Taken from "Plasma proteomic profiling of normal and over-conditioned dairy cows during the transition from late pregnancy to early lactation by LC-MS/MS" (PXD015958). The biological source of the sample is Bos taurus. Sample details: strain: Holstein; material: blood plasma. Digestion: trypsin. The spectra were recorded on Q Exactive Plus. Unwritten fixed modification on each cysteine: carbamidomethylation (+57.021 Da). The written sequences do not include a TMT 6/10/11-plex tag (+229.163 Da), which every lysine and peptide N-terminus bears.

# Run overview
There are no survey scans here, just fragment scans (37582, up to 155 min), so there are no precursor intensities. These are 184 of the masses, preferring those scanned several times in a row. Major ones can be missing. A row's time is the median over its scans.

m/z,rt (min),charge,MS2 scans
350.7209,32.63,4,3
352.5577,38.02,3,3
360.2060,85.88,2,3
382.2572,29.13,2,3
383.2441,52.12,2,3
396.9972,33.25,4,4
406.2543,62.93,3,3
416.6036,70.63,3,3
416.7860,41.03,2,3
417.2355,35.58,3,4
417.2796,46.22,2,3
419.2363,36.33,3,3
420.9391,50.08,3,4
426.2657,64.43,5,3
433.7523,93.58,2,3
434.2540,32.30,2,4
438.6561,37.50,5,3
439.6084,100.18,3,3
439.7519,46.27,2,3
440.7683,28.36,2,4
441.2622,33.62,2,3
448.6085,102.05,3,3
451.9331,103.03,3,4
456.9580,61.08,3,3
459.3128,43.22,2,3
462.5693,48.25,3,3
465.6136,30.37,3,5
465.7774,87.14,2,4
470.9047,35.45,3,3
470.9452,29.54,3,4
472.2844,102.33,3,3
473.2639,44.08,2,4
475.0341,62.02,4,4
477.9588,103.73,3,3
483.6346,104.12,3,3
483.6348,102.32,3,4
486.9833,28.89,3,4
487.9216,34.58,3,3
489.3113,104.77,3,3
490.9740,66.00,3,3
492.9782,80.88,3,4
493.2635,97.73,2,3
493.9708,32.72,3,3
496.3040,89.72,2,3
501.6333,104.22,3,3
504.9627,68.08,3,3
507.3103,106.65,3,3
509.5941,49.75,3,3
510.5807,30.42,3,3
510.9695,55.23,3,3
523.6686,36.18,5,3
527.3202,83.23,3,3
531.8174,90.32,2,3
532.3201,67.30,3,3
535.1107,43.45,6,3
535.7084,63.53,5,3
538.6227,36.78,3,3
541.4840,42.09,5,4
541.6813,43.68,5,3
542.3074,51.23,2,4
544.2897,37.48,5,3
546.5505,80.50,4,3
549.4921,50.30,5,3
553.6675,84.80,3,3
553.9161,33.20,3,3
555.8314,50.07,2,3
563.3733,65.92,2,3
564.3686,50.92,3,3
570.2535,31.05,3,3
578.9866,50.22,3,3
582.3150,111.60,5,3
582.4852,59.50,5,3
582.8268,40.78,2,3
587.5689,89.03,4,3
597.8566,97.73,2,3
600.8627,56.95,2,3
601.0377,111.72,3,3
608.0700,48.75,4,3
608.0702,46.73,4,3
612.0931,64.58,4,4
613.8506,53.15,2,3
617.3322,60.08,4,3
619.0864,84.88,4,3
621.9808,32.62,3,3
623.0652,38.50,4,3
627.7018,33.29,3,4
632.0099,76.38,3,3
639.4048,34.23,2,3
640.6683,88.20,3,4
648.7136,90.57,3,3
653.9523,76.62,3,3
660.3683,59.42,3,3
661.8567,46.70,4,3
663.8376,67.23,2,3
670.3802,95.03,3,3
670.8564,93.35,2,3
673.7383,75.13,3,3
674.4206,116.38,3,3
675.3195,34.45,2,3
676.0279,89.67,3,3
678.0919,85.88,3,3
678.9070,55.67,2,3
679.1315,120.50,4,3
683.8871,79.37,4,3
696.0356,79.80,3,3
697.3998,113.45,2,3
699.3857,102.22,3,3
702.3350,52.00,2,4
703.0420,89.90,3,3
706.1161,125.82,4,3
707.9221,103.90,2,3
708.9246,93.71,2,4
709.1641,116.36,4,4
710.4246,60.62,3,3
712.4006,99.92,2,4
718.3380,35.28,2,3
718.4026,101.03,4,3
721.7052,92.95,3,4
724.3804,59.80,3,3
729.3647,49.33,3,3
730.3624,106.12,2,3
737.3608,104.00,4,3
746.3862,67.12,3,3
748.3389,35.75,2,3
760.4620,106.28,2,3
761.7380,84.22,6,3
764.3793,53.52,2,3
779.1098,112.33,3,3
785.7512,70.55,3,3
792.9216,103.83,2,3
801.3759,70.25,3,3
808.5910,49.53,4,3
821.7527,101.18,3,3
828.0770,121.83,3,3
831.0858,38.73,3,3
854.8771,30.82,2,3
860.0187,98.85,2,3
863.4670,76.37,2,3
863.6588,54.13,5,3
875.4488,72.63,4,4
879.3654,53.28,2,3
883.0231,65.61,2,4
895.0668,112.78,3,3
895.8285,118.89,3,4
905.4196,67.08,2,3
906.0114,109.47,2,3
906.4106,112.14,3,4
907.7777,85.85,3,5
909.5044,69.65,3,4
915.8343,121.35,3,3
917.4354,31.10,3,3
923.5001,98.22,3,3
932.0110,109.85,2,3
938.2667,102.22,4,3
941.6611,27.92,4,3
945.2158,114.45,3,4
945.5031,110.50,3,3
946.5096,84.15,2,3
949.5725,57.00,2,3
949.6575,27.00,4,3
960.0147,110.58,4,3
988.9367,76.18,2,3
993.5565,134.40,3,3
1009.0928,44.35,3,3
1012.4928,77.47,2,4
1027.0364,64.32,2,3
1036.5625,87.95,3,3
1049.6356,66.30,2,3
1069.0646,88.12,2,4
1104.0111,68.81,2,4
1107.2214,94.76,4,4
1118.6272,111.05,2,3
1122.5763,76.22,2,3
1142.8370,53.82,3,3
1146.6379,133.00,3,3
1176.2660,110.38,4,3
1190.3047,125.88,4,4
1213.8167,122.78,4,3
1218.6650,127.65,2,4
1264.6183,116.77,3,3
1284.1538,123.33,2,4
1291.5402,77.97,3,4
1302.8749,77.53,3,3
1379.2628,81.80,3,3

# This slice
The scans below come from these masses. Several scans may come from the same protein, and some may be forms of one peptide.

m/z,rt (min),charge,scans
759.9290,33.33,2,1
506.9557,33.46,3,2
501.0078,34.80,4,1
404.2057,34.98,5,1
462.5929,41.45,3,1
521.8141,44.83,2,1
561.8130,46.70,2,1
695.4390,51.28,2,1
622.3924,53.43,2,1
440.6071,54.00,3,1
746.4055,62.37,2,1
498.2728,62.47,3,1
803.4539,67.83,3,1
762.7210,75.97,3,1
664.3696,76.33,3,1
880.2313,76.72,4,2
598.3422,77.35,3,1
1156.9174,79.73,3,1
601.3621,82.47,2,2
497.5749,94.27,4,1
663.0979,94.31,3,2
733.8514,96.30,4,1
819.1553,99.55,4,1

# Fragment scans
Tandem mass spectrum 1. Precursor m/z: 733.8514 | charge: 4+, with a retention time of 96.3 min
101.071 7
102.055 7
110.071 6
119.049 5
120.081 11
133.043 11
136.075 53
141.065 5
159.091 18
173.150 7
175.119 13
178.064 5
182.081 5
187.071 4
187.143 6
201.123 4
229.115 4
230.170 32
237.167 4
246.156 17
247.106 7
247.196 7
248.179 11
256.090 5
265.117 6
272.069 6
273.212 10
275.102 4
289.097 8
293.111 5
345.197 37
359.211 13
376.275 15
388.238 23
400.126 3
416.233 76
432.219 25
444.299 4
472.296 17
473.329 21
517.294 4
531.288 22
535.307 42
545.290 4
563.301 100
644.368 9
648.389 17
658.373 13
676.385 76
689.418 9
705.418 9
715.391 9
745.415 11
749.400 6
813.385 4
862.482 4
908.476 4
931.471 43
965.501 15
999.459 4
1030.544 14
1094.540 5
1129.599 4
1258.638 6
Leading candidate: EIWGTDVVEYECQEGYTLVGEAR
Confidence in the match: high, 99%
Not ruled out: n/a
Source protein: Sushi domain-containing protein (G3N0S9)
Peak identities:
- 136.075: immonium Y
- 931.471: b6
- 230.170: intact tag
- 432.219: y4
- 531.288: y5
- 159.091: immonium W
- 246.156: y2
- 472.296: b2
- 965.501: y9
- 1030.544: b7
- 658.373: b3
- 359.211: b1
- 175.119: y1
- 745.415: y7
- 133.043: immonium C(cam)
- 715.391: b4
- 644.368: y6
- 102.055: immonium E
- 101.071: immonium Q
- 1258.638: b9
- 1094.540: y10
- 444.299: a2
- 1129.599: b8
- 908.476: y8

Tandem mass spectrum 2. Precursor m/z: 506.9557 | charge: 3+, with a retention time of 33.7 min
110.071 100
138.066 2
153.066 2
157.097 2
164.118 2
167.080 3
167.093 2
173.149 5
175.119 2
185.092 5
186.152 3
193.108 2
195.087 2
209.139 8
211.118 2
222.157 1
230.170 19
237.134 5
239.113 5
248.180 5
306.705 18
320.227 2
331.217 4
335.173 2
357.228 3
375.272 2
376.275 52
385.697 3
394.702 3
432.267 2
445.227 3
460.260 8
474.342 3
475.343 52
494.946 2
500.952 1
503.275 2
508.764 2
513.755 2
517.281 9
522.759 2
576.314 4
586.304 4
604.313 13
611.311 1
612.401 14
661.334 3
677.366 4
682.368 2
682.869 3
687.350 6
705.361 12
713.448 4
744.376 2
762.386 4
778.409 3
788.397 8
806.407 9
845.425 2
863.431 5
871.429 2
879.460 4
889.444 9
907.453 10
Leading candidate: TEGSTTTHVK
Confidence in the match: high, 99%
Not ruled out: n/a
Source protein: a variant or close relative of Kininogen-1 (KNG1, P01044)
Peak identities:
- 110.071: immonium H
- 475.343: y2
- 376.275: y1
- 230.170: intact tag
- 306.705: y3^2
- 612.401: y3
- 604.313: b4
- 705.361: b5
- 907.453: b7
- 806.407: b6
- 889.444: b7-H2O
- 517.281: b3
- 209.139: internal HV-CO
- 788.397: b6-H2O
- 460.260: b2
- 687.350: b5-H2O
- 239.113: internal TH
- 237.134: internal HV
- 576.314: a4
- 331.217: b1
- 713.448: y4
- 586.304: b4-H2O
- 677.366: a5
- 879.460: a7
- 778.409: a6
- 357.228: y4^2
- 522.759: b8^2
- 432.267: a2
- 211.118: internal TH-CO
- 513.755: b8-H2O^2
- 500.952: prec-H2O^3

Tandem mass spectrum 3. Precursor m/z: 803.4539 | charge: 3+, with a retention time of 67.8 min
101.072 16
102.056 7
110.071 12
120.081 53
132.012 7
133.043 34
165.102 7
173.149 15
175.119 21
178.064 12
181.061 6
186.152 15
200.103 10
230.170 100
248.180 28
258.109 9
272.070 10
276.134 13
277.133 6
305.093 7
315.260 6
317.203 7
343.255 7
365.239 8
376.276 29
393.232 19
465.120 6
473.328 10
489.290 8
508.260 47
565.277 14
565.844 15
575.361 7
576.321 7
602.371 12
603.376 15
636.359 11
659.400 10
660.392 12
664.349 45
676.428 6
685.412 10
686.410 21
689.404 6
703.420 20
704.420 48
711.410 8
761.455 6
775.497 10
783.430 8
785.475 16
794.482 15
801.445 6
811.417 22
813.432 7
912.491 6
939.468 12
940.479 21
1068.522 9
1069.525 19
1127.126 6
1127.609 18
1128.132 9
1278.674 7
Leading candidate: LSVEKDQYVSPETVTVR
Confidence in the match: fairly high, 90%
Not ruled out: n/a
Source protein: Sushi domain-containing protein (G3N0S9)
Peak identities:
- 230.170: intact tag
- 175.119: y1
- 101.072: immonium Q
- 565.844: b6^2
- 711.410: b8^2
- 783.430: y7-H2O
- 575.361: y5
- 1278.674: y11
- 102.056: immonium E
- 343.255: b1
- 315.260: a1
- 801.445: y7

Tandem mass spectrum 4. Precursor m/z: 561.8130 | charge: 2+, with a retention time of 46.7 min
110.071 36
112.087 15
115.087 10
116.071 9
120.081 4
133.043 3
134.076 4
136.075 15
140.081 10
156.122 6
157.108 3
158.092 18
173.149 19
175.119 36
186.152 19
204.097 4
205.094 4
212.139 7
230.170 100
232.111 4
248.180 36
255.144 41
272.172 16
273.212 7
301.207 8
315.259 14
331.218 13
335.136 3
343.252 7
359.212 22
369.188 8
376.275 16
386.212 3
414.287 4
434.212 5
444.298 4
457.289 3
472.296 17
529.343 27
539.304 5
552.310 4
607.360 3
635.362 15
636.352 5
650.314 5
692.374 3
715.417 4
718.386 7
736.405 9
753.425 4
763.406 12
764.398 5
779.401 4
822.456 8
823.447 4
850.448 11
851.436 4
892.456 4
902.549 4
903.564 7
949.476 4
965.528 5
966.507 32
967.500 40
Leading candidate: ELYTNPR selected as M+1
Confidence in the match: high, 99%
Not ruled out: n/a
Source protein: Maltase-glucoamylase (MGAM, A0ABI0NWJ5)
Peak identities:
- 230.170: intact tag
- 255.144: y2-NH3
- 175.119: y1
- 359.212: b1
- 158.092: y1-NH3
- 472.296: b2
- 272.172: y2
- 112.087: immonium R-NH3
- 136.075: immonium Y
- 635.362: b3
- 331.218: a1
- 763.406: y6
- 850.448: b5
- 736.405: b4
- 822.456: a5
- 369.188: y3-NH3
- 444.298: a2
- 552.310: prec-H2O^2
- 386.212: y3
- 607.360: a3
- 157.108: y1-H2O

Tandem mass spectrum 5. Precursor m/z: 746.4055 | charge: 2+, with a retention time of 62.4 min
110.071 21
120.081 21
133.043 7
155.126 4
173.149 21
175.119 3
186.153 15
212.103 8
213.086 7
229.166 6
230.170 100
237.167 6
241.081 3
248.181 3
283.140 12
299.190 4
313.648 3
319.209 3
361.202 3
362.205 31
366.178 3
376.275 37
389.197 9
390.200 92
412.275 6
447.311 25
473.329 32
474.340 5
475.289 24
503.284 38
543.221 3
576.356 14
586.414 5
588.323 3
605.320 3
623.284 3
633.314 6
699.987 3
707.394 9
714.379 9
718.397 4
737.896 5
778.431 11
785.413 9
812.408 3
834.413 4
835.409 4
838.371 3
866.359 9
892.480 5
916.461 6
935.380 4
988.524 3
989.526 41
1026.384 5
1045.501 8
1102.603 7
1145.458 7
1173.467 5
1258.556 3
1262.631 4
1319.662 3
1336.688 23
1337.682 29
Leading candidate: CLPNAMEAK
Confidence in the match: high, 99%
Not ruled out: n/a
Source protein: Sushi domain-containing protein (G3N0S9)
Peak identities:
- 230.170: intact tag
- 390.200: b1
- 989.526: y7
- 503.284: b2
- 376.275: y1
- 362.205: a1
- 447.311: y2
- 475.289: a2
- 576.356: y3
- 283.140: internal PNA
- 778.431: y5
- 785.413: b5
- 714.379: b4
- 707.394: y4
- 212.103: internal PN
- 1045.501: b7
- 133.043: immonium C(cam)
- 1102.603: y8
- 916.461: b6
- 737.896: prec-NH3^2
- 892.480: y6
- 543.221: internal PNAME

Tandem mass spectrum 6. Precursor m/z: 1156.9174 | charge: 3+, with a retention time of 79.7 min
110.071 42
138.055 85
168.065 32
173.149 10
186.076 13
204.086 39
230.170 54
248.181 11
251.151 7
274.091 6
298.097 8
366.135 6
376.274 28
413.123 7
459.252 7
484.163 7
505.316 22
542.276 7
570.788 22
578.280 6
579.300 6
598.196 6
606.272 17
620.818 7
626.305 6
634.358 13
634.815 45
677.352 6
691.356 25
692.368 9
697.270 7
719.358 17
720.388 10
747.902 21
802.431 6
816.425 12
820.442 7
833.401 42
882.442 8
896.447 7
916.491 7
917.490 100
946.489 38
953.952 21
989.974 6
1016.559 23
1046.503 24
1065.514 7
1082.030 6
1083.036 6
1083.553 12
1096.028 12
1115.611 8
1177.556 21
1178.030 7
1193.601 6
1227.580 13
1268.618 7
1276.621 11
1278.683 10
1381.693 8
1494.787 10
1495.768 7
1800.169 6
Leading candidate: SCEINIHGQILHCDANVYVVPWEEK
Confidence in the match: high, 99%
Not ruled out: n/a
Source protein: Kininogen-1 (KNG1, P01044) (or a close relative)
Peak identities:
- 917.490: y5
- 230.170: intact tag
- 634.815: b9^2
- 833.401: b5
- 110.071: immonium H
- 946.489: b6
- 376.274: y1
- 691.356: b10^2
- 1046.503: b16^2
- 1016.559: y6
- 570.788: b8^2
- 505.316: y2
- 1177.556: b18^2
- 747.902: b11^2
- 953.952: b14^2
- 606.272: b3
- 719.358: b4
- 634.358: y3
- 816.425: b12^2
- 1096.028: b17^2
- 1083.553: b7
- 1276.621: b20^2
- 1278.683: y8
- 1494.787: b11
- 1115.611: y7
- 298.097: internal HC
- 1381.693: b10
- 896.447: b13^2
- 413.123: internal HCD
- 542.276: b7^2
- 820.442: y4
- 1268.618: b9
- 459.252: y5^2
- 251.151: internal IH
- 1065.514: b7-H2O
- 802.431: y4-H2O
- 578.280: a3
- 1193.601: y18^2
- 626.305: b9-NH3^2

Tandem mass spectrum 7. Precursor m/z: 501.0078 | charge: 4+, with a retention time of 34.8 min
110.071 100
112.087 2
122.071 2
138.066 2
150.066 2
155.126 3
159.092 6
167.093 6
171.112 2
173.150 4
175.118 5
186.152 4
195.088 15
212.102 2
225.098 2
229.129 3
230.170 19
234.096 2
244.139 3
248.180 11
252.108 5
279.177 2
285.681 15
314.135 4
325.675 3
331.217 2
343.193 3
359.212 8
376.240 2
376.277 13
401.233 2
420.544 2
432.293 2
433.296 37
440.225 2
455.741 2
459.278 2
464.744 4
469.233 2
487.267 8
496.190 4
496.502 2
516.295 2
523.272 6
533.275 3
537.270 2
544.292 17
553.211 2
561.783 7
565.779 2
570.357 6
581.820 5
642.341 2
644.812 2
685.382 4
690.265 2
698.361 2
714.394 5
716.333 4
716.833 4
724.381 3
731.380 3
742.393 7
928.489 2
Leading candidate: EQGPTHGHGWDHGK
Confidence in the match: high, 99%
Not ruled out: n/a
Source protein: Kininogen-1 (KNG1, P01044) (or a close relative)
Peak identities:
- 110.071: immonium H
- 433.296: y2
- 230.170: intact tag
- 544.292: b3
- 285.681: y3^2
- 195.088: internal HG
- 376.277: y1
- 359.212: b1
- 487.267: b2
- 561.783: y8^2
- 742.393: b5
- 167.093: internal HG-CO
- 159.092: immonium W
- 570.357: y3
- 252.108: internal GHG
- 714.394: a5
- 716.833: b11^2 iso1
- 716.333: b11^2
- 496.190: internal HGWD
- 685.382: y4
- 464.744: y6^2
- 533.275: y7^2
- 343.193: y4^2
- 724.381: b5-H2O
- 229.129: y4^3
- 496.502: prec-H2O^4
- 455.741: y6-H2O^2
- 331.217: a1
- 459.278: a2
- 565.779: b9^2
- 440.225: b6^2
- 516.295: a3
- 420.544: y9^3
- 928.489: y6
- 537.270: b8^2

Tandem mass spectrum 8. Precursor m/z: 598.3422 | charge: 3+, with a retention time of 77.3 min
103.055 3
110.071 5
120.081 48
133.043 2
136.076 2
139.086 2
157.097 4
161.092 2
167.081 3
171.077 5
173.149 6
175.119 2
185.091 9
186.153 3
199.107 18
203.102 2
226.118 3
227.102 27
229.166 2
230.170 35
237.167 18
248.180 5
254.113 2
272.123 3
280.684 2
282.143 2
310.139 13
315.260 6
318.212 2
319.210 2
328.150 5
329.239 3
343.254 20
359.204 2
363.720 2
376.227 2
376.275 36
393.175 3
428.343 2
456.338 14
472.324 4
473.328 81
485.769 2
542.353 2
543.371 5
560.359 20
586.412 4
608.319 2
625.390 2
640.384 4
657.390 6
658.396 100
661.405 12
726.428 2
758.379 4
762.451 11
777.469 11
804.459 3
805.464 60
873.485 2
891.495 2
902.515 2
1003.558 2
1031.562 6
Leading candidate: LISDFPETTSPK
Confidence in the match: high, 99%
Not ruled out: n/a
Source protein: Kininogen-1 (KNG1, P01044) (or a close relative)
Peak identities:
- 658.396: b4
- 473.328: y2
- 805.464: b5
- 120.081: immonium F
- 376.275: y1
- 230.170: intact tag
- 227.102: internal PE
- 560.359: y3
- 343.254: b1
- 199.107: internal PE-CO
- 237.167: y2^2
- 456.338: b2
- 310.139: internal PET-H2O
- 661.405: y4
- 777.469: a5
- 762.451: y5
- 185.091: internal SP
- 315.260: a1
- 1031.562: b7
- 543.371: b3
- 328.150: internal PET
- 157.097: internal SP-CO
- 640.384: b4-H2O
- 167.081: internal SP-H2O
- 280.684: y3^2
- 1003.558: a7
- 203.102: internal TT
- 873.485: y6-H2O
- 542.353: y3-H2O
- 891.495: y6
- 485.769: y7-H2O^2
- 428.343: a2
- 902.515: b6

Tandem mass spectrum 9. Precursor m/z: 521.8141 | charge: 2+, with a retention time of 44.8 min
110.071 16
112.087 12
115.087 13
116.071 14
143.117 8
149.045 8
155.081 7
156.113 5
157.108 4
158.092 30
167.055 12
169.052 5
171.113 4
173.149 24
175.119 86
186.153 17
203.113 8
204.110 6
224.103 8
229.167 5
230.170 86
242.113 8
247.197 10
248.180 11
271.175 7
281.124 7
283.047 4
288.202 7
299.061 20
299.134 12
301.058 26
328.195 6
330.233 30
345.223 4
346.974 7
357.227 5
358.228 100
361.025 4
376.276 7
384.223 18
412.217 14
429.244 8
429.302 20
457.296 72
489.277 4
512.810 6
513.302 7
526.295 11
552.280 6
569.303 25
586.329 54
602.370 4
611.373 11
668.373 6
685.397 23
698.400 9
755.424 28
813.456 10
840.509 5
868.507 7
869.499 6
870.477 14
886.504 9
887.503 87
Leading candidate: QVPGSGLR
Confidence in the match: high, 99%
Not ruled out: n/a
Source protein: Immunoglobulin light chain, lambda gene cluster (IGL@, Q1RMN8)
Peak identities:
- 358.228: b1
- 175.119: y1
- 230.170: intact tag
- 457.296: b2
- 586.329: y6
- 330.233: a1
- 158.092: y1-NH3
- 755.424: b6
- 569.303: y6-NH3
- 685.397: y7
- 429.302: a2
- 412.217: internal PGSGL
- 112.087: immonium R-NH3
- 299.134: internal PGSG
- 611.373: b4
- 698.400: b5
- 143.117: internal GL-CO
- 242.113: internal PGS
- 224.103: internal PGS-H2O
- 513.302: prec-NH3^2
- 155.081: internal PG
- 868.507: b7
- 271.175: y2-NH3
- 288.202: y2
- 512.810: prec-H2O^2
- 328.195: y3-NH3
- 668.373: y7-NH3
- 840.509: a7
- 171.113: internal GL
- 489.277: y5
- 345.223: y3
- 157.108: y1-H2O

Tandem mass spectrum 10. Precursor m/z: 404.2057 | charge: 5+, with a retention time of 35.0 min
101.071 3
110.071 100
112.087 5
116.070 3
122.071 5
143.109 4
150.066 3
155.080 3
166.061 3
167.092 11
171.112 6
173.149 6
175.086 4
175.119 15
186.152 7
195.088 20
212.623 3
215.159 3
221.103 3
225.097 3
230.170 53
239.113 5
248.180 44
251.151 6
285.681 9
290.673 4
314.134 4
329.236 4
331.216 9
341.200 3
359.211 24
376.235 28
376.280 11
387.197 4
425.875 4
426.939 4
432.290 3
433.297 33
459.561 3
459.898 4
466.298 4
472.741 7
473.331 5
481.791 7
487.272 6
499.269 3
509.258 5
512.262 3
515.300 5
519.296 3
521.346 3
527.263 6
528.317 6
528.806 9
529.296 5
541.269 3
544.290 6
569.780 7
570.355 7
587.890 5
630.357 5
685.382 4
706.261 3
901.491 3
Against scan 7, this peptide measures about 15.99 Da heavier. The peaks in common include scan 7's b1, b2, b3, y1, y2, y3, y3^2 and y4. Shifted by that mass, divided by the ion's charge: scan 7's y6^2 to 472.741, y7^2 to 541.269, y8^2 to 569.780, y9^3 to 425.875.
Leading candidate: EQGPTHGHGW[Oxidation]DHGK
Confidence in the match: low, 60%
Not ruled out: EQGPTHGH[Oxidation]GWDHGK - very low, 10%
Source protein: Kininogen-1 (KNG1, P01044) (or a close relative), if the peptide is right
Peak identities (top candidate):
- 110.071: immonium H
- 230.170: intact tag
- 433.297: y2
- 359.211: b1
- 195.088: internal HG
- 376.280: y1
- 167.092: internal HG-CO
- 285.681: y3^2
- 331.216: a1
- 570.355: y3
- 472.741: y6^2
- 569.780: y8^2
- 527.263: b3-NH3
- 487.272: b2
- 544.290: b3
- 239.113: internal TH
- 459.898: y10^3 iso1
- 685.382: y4
- 425.875: y9^3
- 101.071: immonium Q
- 155.080: internal GP
- 221.103: internal TH-H2O
- 541.269: y7^2
- 459.561: y10^3

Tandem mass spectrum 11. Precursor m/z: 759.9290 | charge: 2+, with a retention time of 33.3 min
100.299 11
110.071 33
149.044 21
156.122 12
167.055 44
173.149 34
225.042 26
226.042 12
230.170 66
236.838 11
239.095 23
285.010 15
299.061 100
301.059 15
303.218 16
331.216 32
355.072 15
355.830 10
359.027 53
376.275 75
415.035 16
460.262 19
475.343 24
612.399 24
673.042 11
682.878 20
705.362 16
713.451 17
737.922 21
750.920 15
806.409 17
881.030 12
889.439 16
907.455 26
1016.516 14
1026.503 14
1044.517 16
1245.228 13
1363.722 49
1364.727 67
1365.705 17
The same neutral mass as scan 2, in a different charge state and at about the same time. The peaks in common include that scan's b2, b5, b6, b7, y1, y2, y3 and y4.
Leading candidate: TEGSTTTHVK
Confidence in the match: high, 99%
Not ruled out: n/a
Source protein: a variant or close relative of Kininogen-1 (KNG1, P01044)
Peak identities:
- 376.275: y1
- 230.170: intact tag
- 110.071: immonium H
- 331.216: b1
- 907.455: b7
- 475.343: y2
- 612.399: y3
- 460.262: b2
- 806.409: b6
- 713.451: y4
- 705.362: b5
- 1044.517: b8
- 889.439: b7-H2O
- 303.218: a1
- 750.920: prec-H2O^2
- 1016.516: a8
- 1026.503: b8-H2O

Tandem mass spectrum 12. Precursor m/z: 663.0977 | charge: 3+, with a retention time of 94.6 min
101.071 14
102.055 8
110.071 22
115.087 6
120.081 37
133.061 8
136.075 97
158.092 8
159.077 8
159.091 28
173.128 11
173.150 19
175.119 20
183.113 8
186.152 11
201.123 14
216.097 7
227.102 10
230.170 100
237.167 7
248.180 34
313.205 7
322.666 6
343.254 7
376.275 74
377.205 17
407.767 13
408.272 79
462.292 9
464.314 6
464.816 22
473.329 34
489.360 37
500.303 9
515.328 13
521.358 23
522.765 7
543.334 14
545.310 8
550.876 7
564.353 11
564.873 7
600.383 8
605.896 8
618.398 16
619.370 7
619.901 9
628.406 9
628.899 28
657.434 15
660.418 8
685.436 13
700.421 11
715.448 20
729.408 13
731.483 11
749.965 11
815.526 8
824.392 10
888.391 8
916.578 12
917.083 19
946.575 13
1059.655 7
Leading candidate: LKDILSQLEIK
Confidence in the match: high, 99%
Not ruled out: n/a
Source protein: Serpin A3-8 (SERPINA3-8, A6QPQ2)
Peak identities:
- 230.170: intact tag
- 408.272: b3^2
- 376.275: y1
- 489.360: y2
- 628.899: b7^2
- 521.358: b5^2
- 464.816: b4^2
- 618.398: y3
- 101.071: immonium Q
- 685.436: b8^2
- 946.575: y6
- 731.483: y4
- 749.965: b9^2
- 619.901: b7-H2O^2
- 600.383: y3-H2O
- 815.526: b3
- 102.055: immonium E
- 1059.655: y7
- 343.254: b1
- 564.873: b6^2

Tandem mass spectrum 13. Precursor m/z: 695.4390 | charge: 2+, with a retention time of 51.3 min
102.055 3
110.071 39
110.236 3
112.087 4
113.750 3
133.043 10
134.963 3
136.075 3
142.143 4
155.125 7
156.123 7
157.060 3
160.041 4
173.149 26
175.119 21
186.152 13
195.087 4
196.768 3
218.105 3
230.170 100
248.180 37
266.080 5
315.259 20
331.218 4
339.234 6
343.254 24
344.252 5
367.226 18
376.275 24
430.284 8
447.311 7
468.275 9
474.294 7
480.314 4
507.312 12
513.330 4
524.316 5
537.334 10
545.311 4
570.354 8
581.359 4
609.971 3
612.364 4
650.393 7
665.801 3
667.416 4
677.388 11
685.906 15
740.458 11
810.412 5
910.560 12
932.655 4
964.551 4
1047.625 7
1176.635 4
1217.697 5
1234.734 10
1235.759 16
Leading candidate: LHGLGLGHK
Confidence in the match: high, 99%
Not ruled out: n/a
Source protein: Kininogen-1 (KNG1, P01044) (or a close relative)
Peak identities:
- 230.170: intact tag
- 110.071: immonium H
- 343.254: b1
- 376.275: y1
- 315.259: a1
- 910.560: y7
- 740.458: y5
- 537.334: b3
- 570.354: y3
- 1047.625: y8
- 524.316: y8^2
- 513.330: y2
- 480.314: b2

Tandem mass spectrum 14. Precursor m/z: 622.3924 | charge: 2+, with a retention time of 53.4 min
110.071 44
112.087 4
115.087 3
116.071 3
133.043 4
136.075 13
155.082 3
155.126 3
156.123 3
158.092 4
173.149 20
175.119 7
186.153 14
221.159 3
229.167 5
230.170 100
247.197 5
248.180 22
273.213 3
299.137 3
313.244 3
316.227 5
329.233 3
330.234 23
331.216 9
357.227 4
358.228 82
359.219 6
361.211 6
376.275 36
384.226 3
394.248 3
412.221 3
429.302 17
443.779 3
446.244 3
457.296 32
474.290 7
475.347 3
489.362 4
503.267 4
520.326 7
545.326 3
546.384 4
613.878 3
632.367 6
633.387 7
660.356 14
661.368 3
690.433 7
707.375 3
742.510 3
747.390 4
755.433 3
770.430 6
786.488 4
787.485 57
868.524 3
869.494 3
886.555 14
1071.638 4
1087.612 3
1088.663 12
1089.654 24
Leading candidate: QVPGSGLK
Confidence in the match: high, 98%
Not ruled out: n/a
Source protein: IGLL1 protein (IGLL1, A4IFI0)
Peak identities:
- 230.170: intact tag
- 358.228: b1
- 787.485: y6
- 376.275: y1
- 457.296: b2
- 330.234: a1
- 429.302: a2
- 886.555: y7
- 690.433: y5
- 546.384: y3
- 489.362: y2
- 613.878: prec-NH3^2
- 299.137: internal PGSG
- 394.248: y6^2
- 755.433: b6
- 443.779: y7^2
- 155.082: internal PG
- 412.221: internal PGSGL

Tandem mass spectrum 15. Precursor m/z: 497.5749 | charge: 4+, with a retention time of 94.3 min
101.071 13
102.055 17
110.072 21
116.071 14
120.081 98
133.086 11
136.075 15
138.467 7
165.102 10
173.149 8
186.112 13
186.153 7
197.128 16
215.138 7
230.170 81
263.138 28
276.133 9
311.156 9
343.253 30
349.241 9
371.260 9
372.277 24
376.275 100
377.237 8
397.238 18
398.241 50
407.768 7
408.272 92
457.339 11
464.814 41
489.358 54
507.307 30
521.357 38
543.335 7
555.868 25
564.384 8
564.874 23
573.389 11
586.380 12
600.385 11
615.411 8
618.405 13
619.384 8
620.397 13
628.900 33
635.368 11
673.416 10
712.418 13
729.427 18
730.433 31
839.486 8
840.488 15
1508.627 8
The same neutral mass as scan 12, in a different charge state and at about the same time. Shared peaks include scan 12's b3^2, b4^2, b5^2, b6^2, b7^2, y1, y2 and y3.
Leading candidate: LKDILSQLEIK
Confidence in the match: high, 99%
Not ruled out: n/a
Source protein: Serpin A3-8 (SERPINA3-8, A6QPQ2)
Peak identities:
- 376.275: y1
- 408.272: b3^2
- 230.170: intact tag
- 489.358: y2
- 464.814: b4^2
- 521.357: b5^2
- 628.900: b7^2
- 343.253: b1
- 555.868: b6-H2O^2
- 564.874: b6^2
- 102.055: immonium E
- 101.071: immonium Q
- 618.405: y3
- 600.385: y3-H2O

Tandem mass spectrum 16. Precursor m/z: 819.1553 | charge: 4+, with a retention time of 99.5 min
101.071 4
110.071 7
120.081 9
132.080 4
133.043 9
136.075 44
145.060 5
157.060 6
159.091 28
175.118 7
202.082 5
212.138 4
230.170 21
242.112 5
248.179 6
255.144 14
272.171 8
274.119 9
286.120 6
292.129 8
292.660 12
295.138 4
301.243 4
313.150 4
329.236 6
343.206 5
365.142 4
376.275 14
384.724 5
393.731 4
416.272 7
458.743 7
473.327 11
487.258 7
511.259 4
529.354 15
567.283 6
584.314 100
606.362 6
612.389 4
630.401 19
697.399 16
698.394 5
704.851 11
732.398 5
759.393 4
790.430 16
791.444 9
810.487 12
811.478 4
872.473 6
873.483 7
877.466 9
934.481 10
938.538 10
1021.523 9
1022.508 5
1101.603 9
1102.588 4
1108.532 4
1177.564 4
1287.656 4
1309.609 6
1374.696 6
Leading candidate: VSITCSGSSSNVGNGYVSWYQLIPGSAPR selected as M+1
Confidence in the match: fairly high, 90%
Not ruled out: n/a
Source protein: IGL@ protein (IGL@, Q3T101)
Peak identities:
- 584.314: y6
- 136.075: immonium Y
- 159.091: immonium W
- 230.170: intact tag
- 630.401: b4
- 790.430: b5
- 697.399: y7
- 529.354: b3
- 255.144: y2-NH3
- 292.660: y6^2
- 810.487: y8
- 938.538: y9
- 934.481: b7
- 1021.523: b8
- 133.043: immonium C(cam)
- 877.466: b6
- 1101.603: y10
- 274.119: internal SW
- 272.171: y2
- 292.129: internal YQ
- 416.272: b2
- 175.118: y1
- 487.258: y5
- 329.236: b1
- 1309.609: b11
- 567.283: y6-NH3
- 1374.696: y12
- 145.060: internal SG
- 343.206: y3
- 202.082: internal SN
- 242.112: internal PGS
- 101.071: immonium Q
- 612.389: b4-H2O
- 1108.532: b9
- 1177.564: b10-H2O
- 313.150: internal PGSA
- 301.243: a1

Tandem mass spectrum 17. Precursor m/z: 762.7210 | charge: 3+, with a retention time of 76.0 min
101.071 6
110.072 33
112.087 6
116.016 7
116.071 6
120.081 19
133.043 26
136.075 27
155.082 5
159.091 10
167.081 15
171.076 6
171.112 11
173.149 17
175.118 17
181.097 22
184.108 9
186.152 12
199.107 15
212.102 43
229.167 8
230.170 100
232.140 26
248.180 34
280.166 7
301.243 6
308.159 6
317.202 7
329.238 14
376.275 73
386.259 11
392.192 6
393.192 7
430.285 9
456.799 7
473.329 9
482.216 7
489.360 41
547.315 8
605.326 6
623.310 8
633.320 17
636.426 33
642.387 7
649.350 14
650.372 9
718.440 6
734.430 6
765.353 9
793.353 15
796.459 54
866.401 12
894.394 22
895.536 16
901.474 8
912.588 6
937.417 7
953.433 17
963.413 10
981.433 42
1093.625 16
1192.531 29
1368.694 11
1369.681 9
Leading candidate: unassigned

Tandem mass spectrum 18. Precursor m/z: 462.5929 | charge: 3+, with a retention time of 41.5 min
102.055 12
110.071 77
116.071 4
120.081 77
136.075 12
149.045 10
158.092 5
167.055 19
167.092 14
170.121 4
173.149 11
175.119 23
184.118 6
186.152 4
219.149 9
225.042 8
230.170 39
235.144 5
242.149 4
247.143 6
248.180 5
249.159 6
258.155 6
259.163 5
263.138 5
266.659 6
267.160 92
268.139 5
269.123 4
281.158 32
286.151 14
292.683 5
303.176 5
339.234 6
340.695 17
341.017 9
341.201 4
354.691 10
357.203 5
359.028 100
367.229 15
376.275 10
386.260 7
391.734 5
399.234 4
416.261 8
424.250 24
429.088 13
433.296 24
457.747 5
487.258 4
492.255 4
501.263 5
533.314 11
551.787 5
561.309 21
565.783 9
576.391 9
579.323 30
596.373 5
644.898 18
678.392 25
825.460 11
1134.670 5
Leading candidate: HGHFVYIQR
Confidence in the match: high, 99%
Not ruled out: n/a
Source protein: Sushi domain-containing protein (G3N0S9)
Peak identities:
- 110.071: immonium H
- 120.081: immonium F
- 230.170: intact tag
- 281.158: b3^2
- 579.323: y4
- 678.392: y5
- 424.250: b2
- 175.119: y1
- 561.309: b3
- 367.229: b1
- 286.151: y2-NH3
- 136.075: immonium Y
- 825.460: y6
- 533.314: a3
- 354.691: b4^2
- 219.149: internal FV-CO
- 416.261: y3
- 247.143: internal FV
- 339.234: a1
- 184.118: b1^2
- 158.092: y1-NH3
- 303.176: y2
- 235.144: internal VY-CO
- 263.138: internal VY
- 242.149: internal IQ
- 399.234: y3-NH3

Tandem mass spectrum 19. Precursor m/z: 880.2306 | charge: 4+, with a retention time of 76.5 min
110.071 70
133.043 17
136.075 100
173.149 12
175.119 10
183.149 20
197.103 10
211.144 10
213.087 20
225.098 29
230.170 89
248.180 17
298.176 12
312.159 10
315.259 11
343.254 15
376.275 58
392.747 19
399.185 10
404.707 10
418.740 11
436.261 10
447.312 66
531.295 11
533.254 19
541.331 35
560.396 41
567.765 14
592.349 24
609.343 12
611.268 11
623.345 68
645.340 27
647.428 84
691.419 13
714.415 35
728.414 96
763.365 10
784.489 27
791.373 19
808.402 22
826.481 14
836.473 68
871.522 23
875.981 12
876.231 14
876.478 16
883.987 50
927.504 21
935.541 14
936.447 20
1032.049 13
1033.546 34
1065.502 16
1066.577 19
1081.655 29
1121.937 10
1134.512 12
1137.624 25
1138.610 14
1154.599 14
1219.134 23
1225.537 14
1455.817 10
Leading candidate: LCAGCPKPIPVDSPDLEEPLSHSIAK
Confidence in the match: high, 99%
Not ruled out: n/a
Source protein: Kininogen-1 (KNG1, P01044)
Peak identities:
- 728.414: b9^2
- 230.170: intact tag
- 647.428: y4
- 110.071: immonium H
- 623.345: b7^2
- 447.312: y2
- 376.275: y1
- 883.987: b12^2
- 560.396: y3
- 541.331: y8^2
- 1033.546: b15^2
- 225.098: internal SH
- 1081.655: y8
- 784.489: y5
- 871.522: y6
- 1219.134: b18^2
- 927.504: b13^2
- 213.087: internal PD
- 183.149: internal PI-CO
- 392.747: y5^2
- 791.373: b5
- 133.043: immonium C(cam)
- 876.478: y14^2
- 343.254: b1
- 1154.599: b17^2
- 826.481: b11^2
- 876.231: prec-NH3^4 iso1
- 1032.049: y17^2
- 875.981: prec-NH3^4
- 298.176: internal PLS
- 315.259: a1
- 611.268: internal PVDSPD
- 399.185: internal PVDS
- 211.144: internal PI
- 436.261: y6^2
- 197.103: internal SH-CO
- 1455.817: b9
Another precursor seems to contribute: SVDNYQECYLAMVPSHAVVAR, charge 3, m/z 880.10; its peaks: y1 175.119, b3 531.295, b4 645.340, b5 808.402, y8 836.473, y9 935.541, b7 1065.502, y10 1066.577, y11 1137.624, b8 1225.537

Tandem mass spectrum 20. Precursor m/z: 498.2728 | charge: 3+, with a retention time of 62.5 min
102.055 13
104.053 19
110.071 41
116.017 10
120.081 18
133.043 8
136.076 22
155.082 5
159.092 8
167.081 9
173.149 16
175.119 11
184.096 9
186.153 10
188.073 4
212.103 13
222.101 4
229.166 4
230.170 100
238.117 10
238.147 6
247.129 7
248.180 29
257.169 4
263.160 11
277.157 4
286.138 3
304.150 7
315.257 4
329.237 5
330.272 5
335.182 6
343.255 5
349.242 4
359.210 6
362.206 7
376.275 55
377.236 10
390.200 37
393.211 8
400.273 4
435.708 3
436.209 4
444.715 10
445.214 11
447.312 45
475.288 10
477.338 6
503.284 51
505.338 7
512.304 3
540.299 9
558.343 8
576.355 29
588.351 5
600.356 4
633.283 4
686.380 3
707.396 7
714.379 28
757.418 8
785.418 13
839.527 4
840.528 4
Leading candidate: CLPNAMEAK selected as M+1
Confidence in the match: high, 99%
Not ruled out: n/a
Source protein: Sushi domain-containing protein (G3N0S9)
Peak identities:
- 230.170: intact tag
- 376.275: y1
- 503.284: b2
- 447.312: y2
- 390.200: b1
- 576.355: y3
- 714.379: b4
- 104.053: immonium M
- 785.418: b5
- 102.055: immonium E
- 475.288: a2
- 757.418: a5
- 558.343: y3-H2O
- 133.043: immonium C(cam)
- 362.206: a1
- 707.396: y4
- 686.380: a4

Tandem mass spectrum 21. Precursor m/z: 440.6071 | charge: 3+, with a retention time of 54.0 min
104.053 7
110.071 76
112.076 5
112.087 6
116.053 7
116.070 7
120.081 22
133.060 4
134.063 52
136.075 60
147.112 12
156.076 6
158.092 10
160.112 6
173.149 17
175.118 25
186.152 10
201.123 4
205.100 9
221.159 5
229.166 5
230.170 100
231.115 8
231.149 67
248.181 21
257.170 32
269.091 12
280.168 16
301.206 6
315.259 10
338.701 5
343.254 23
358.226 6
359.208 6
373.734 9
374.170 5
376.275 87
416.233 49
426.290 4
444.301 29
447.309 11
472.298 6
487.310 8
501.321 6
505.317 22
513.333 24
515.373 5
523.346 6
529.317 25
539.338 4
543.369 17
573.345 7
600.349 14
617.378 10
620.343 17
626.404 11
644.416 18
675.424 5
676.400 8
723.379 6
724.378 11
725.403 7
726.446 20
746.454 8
Leading candidate: LTVTYHK
Confidence in the match: high, 99%
Not ruled out: n/a
Source protein: Maltase-glucoamylase (MGAM, A0ABI0NWJ5)
Peak identities:
- 230.170: intact tag
- 376.275: y1
- 110.071: immonium H
- 136.075: immonium Y
- 257.170: y2^2
- 444.301: b2
- 513.333: y2
- 343.254: b1
- 644.416: b4
- 543.369: b3
- 626.404: b4-H2O
- 315.259: a1
- 676.400: y3
- 338.701: y3^2
- 515.373: a3
- 426.290: b2-H2O

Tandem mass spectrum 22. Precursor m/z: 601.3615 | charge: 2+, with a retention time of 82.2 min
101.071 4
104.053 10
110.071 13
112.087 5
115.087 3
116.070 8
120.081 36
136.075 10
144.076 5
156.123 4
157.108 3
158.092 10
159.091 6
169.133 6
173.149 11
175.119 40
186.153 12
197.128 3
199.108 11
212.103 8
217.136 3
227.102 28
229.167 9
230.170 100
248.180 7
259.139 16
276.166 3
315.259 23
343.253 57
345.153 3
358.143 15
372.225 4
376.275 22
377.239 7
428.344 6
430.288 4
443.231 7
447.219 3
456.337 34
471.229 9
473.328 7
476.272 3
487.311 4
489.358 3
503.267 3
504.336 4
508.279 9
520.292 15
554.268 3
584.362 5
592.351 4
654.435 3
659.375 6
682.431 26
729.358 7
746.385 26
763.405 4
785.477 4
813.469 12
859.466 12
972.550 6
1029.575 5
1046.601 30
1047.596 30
Leading candidate: LIPEMLTR
Confidence in the match: high, 99%
Not ruled out: n/a
Source protein: Serpin A3-8 (SERPINA3-8, A6QPQ2)
Peak identities:
- 230.170: intact tag
- 343.253: b1
- 175.119: y1
- 456.337: b2
- 682.431: b4
- 746.385: y6
- 315.259: a1
- 259.139: y2-NH3
- 358.143: internal PEM
- 520.292: y4
- 813.469: b5
- 859.466: y7
- 158.092: y1-NH3
- 104.053: immonium M
- 471.229: internal IPEM
- 729.358: y6-NH3
- 428.344: a2
- 112.087: immonium R-NH3
- 372.225: y3-NH3
- 785.477: a5
- 592.351: prec-H2O^2
- 276.166: y2
- 503.267: y4-NH3
- 654.435: a4
- 157.108: y1-H2O

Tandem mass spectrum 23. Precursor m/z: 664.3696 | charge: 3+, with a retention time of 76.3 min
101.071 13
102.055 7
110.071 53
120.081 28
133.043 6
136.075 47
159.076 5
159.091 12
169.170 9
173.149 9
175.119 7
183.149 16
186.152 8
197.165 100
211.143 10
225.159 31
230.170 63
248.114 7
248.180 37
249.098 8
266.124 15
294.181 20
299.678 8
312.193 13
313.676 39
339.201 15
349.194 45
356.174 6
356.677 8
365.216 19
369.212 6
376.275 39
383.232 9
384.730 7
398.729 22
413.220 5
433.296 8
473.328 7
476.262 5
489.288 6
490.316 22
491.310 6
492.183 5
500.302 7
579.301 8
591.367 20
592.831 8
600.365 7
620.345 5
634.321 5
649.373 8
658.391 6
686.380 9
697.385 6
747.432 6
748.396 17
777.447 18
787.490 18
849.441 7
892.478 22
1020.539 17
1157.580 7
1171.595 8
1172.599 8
Leading candidate: GVNWYQQVPGSGLK
Confidence in the match: very low, 30%
Not ruled out: n/a
Source protein: IGLL1 protein (IGLL1, A4IFI0), if the peptide is right
Peak identities:
- 230.170: intact tag
- 136.075: immonium Y
- 376.275: y1
- 787.490: y6
- 101.071: immonium Q
- 159.091: immonium W
- 686.380: b4
- 500.302: b3
- 849.441: b5

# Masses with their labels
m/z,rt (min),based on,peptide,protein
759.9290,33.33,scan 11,TEGSTTTHVK,a variant or close relative of KNG1
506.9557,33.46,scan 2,TEGSTTTHVK,a variant or close relative of KNG1
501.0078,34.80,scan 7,EQGPTHGHGWDHGK,KNG1 (or a close relative)
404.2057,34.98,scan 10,EQGPTHGHGW[Oxidation]DHGK (uncertain),"KNG1 (or a close relative), if the peptide is right"
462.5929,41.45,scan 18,HGHFVYIQR,Sushi domain-containing protein (G3N0S9)
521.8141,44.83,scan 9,QVPGSGLR,IGL@
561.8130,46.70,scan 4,ELYTNPR selected as M+1,MGAM
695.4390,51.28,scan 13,LHGLGLGHK,KNG1 (or a close relative)
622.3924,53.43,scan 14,QVPGSGLK,IGLL1
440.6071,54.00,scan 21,LTVTYHK,MGAM
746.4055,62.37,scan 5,CLPNAMEAK,Sushi domain-containing protein (G3N0S9)
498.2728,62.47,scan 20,CLPNAMEAK selected as M+1,Sushi domain-containing protein (G3N0S9)
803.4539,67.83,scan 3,LSVEKDQYVSPETVTVR,Sushi domain-containing protein (G3N0S9)
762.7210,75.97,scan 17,unknown,-
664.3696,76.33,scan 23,GVNWYQQVPGSGLK (only a guess),"IGLL1, if the peptide is right"
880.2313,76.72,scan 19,LCAGCPKPIPVDSPDLEEPLSHSIAK,KNG1
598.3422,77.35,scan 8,LISDFPETTSPK,KNG1 (or a close relative)
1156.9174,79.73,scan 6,SCEINIHGQILHCDANVYVVPWEEK,KNG1 (or a close relative)
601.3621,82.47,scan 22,LIPEMLTR,SERPINA3-8
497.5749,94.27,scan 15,LKDILSQLEIK,SERPINA3-8
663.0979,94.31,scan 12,LKDILSQLEIK,SERPINA3-8
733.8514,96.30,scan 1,EIWGTDVVEYECQEGYTLVGEAR,Sushi domain-containing protein (G3N0S9)
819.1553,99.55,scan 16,VSITCSGSSSNVGNGYVSWYQLIPGSAPR selected as M+1,IGL@

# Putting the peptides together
- Scans 1, 3, 5, 18 and 20: 4 peptides of Sushi domain-containing protein (G3N0S9). These scans cover residues 35-66, 95-111 and 159-167 of its 192 residues.
- Scans 2, 6, 7, 8, 11, 13 and 19: 6 peptides of Kininogen-1 (KNG1, P01044) or of its close relatives. Scan 10 may belong here too.
- Scans 4 and 21: 2 peptides of Maltase-glucoamylase (MGAM, A0ABI0NWJ5). These scans cover residues 1012-1018 and 1372-1378 of its 1850 residues.
- Scans 12, 15 and 22: 2 peptides of Serpin A3-8 (SERPINA3-8, A6QPQ2). These scans cover residues 288-295 and 321-331 of its 418 residues.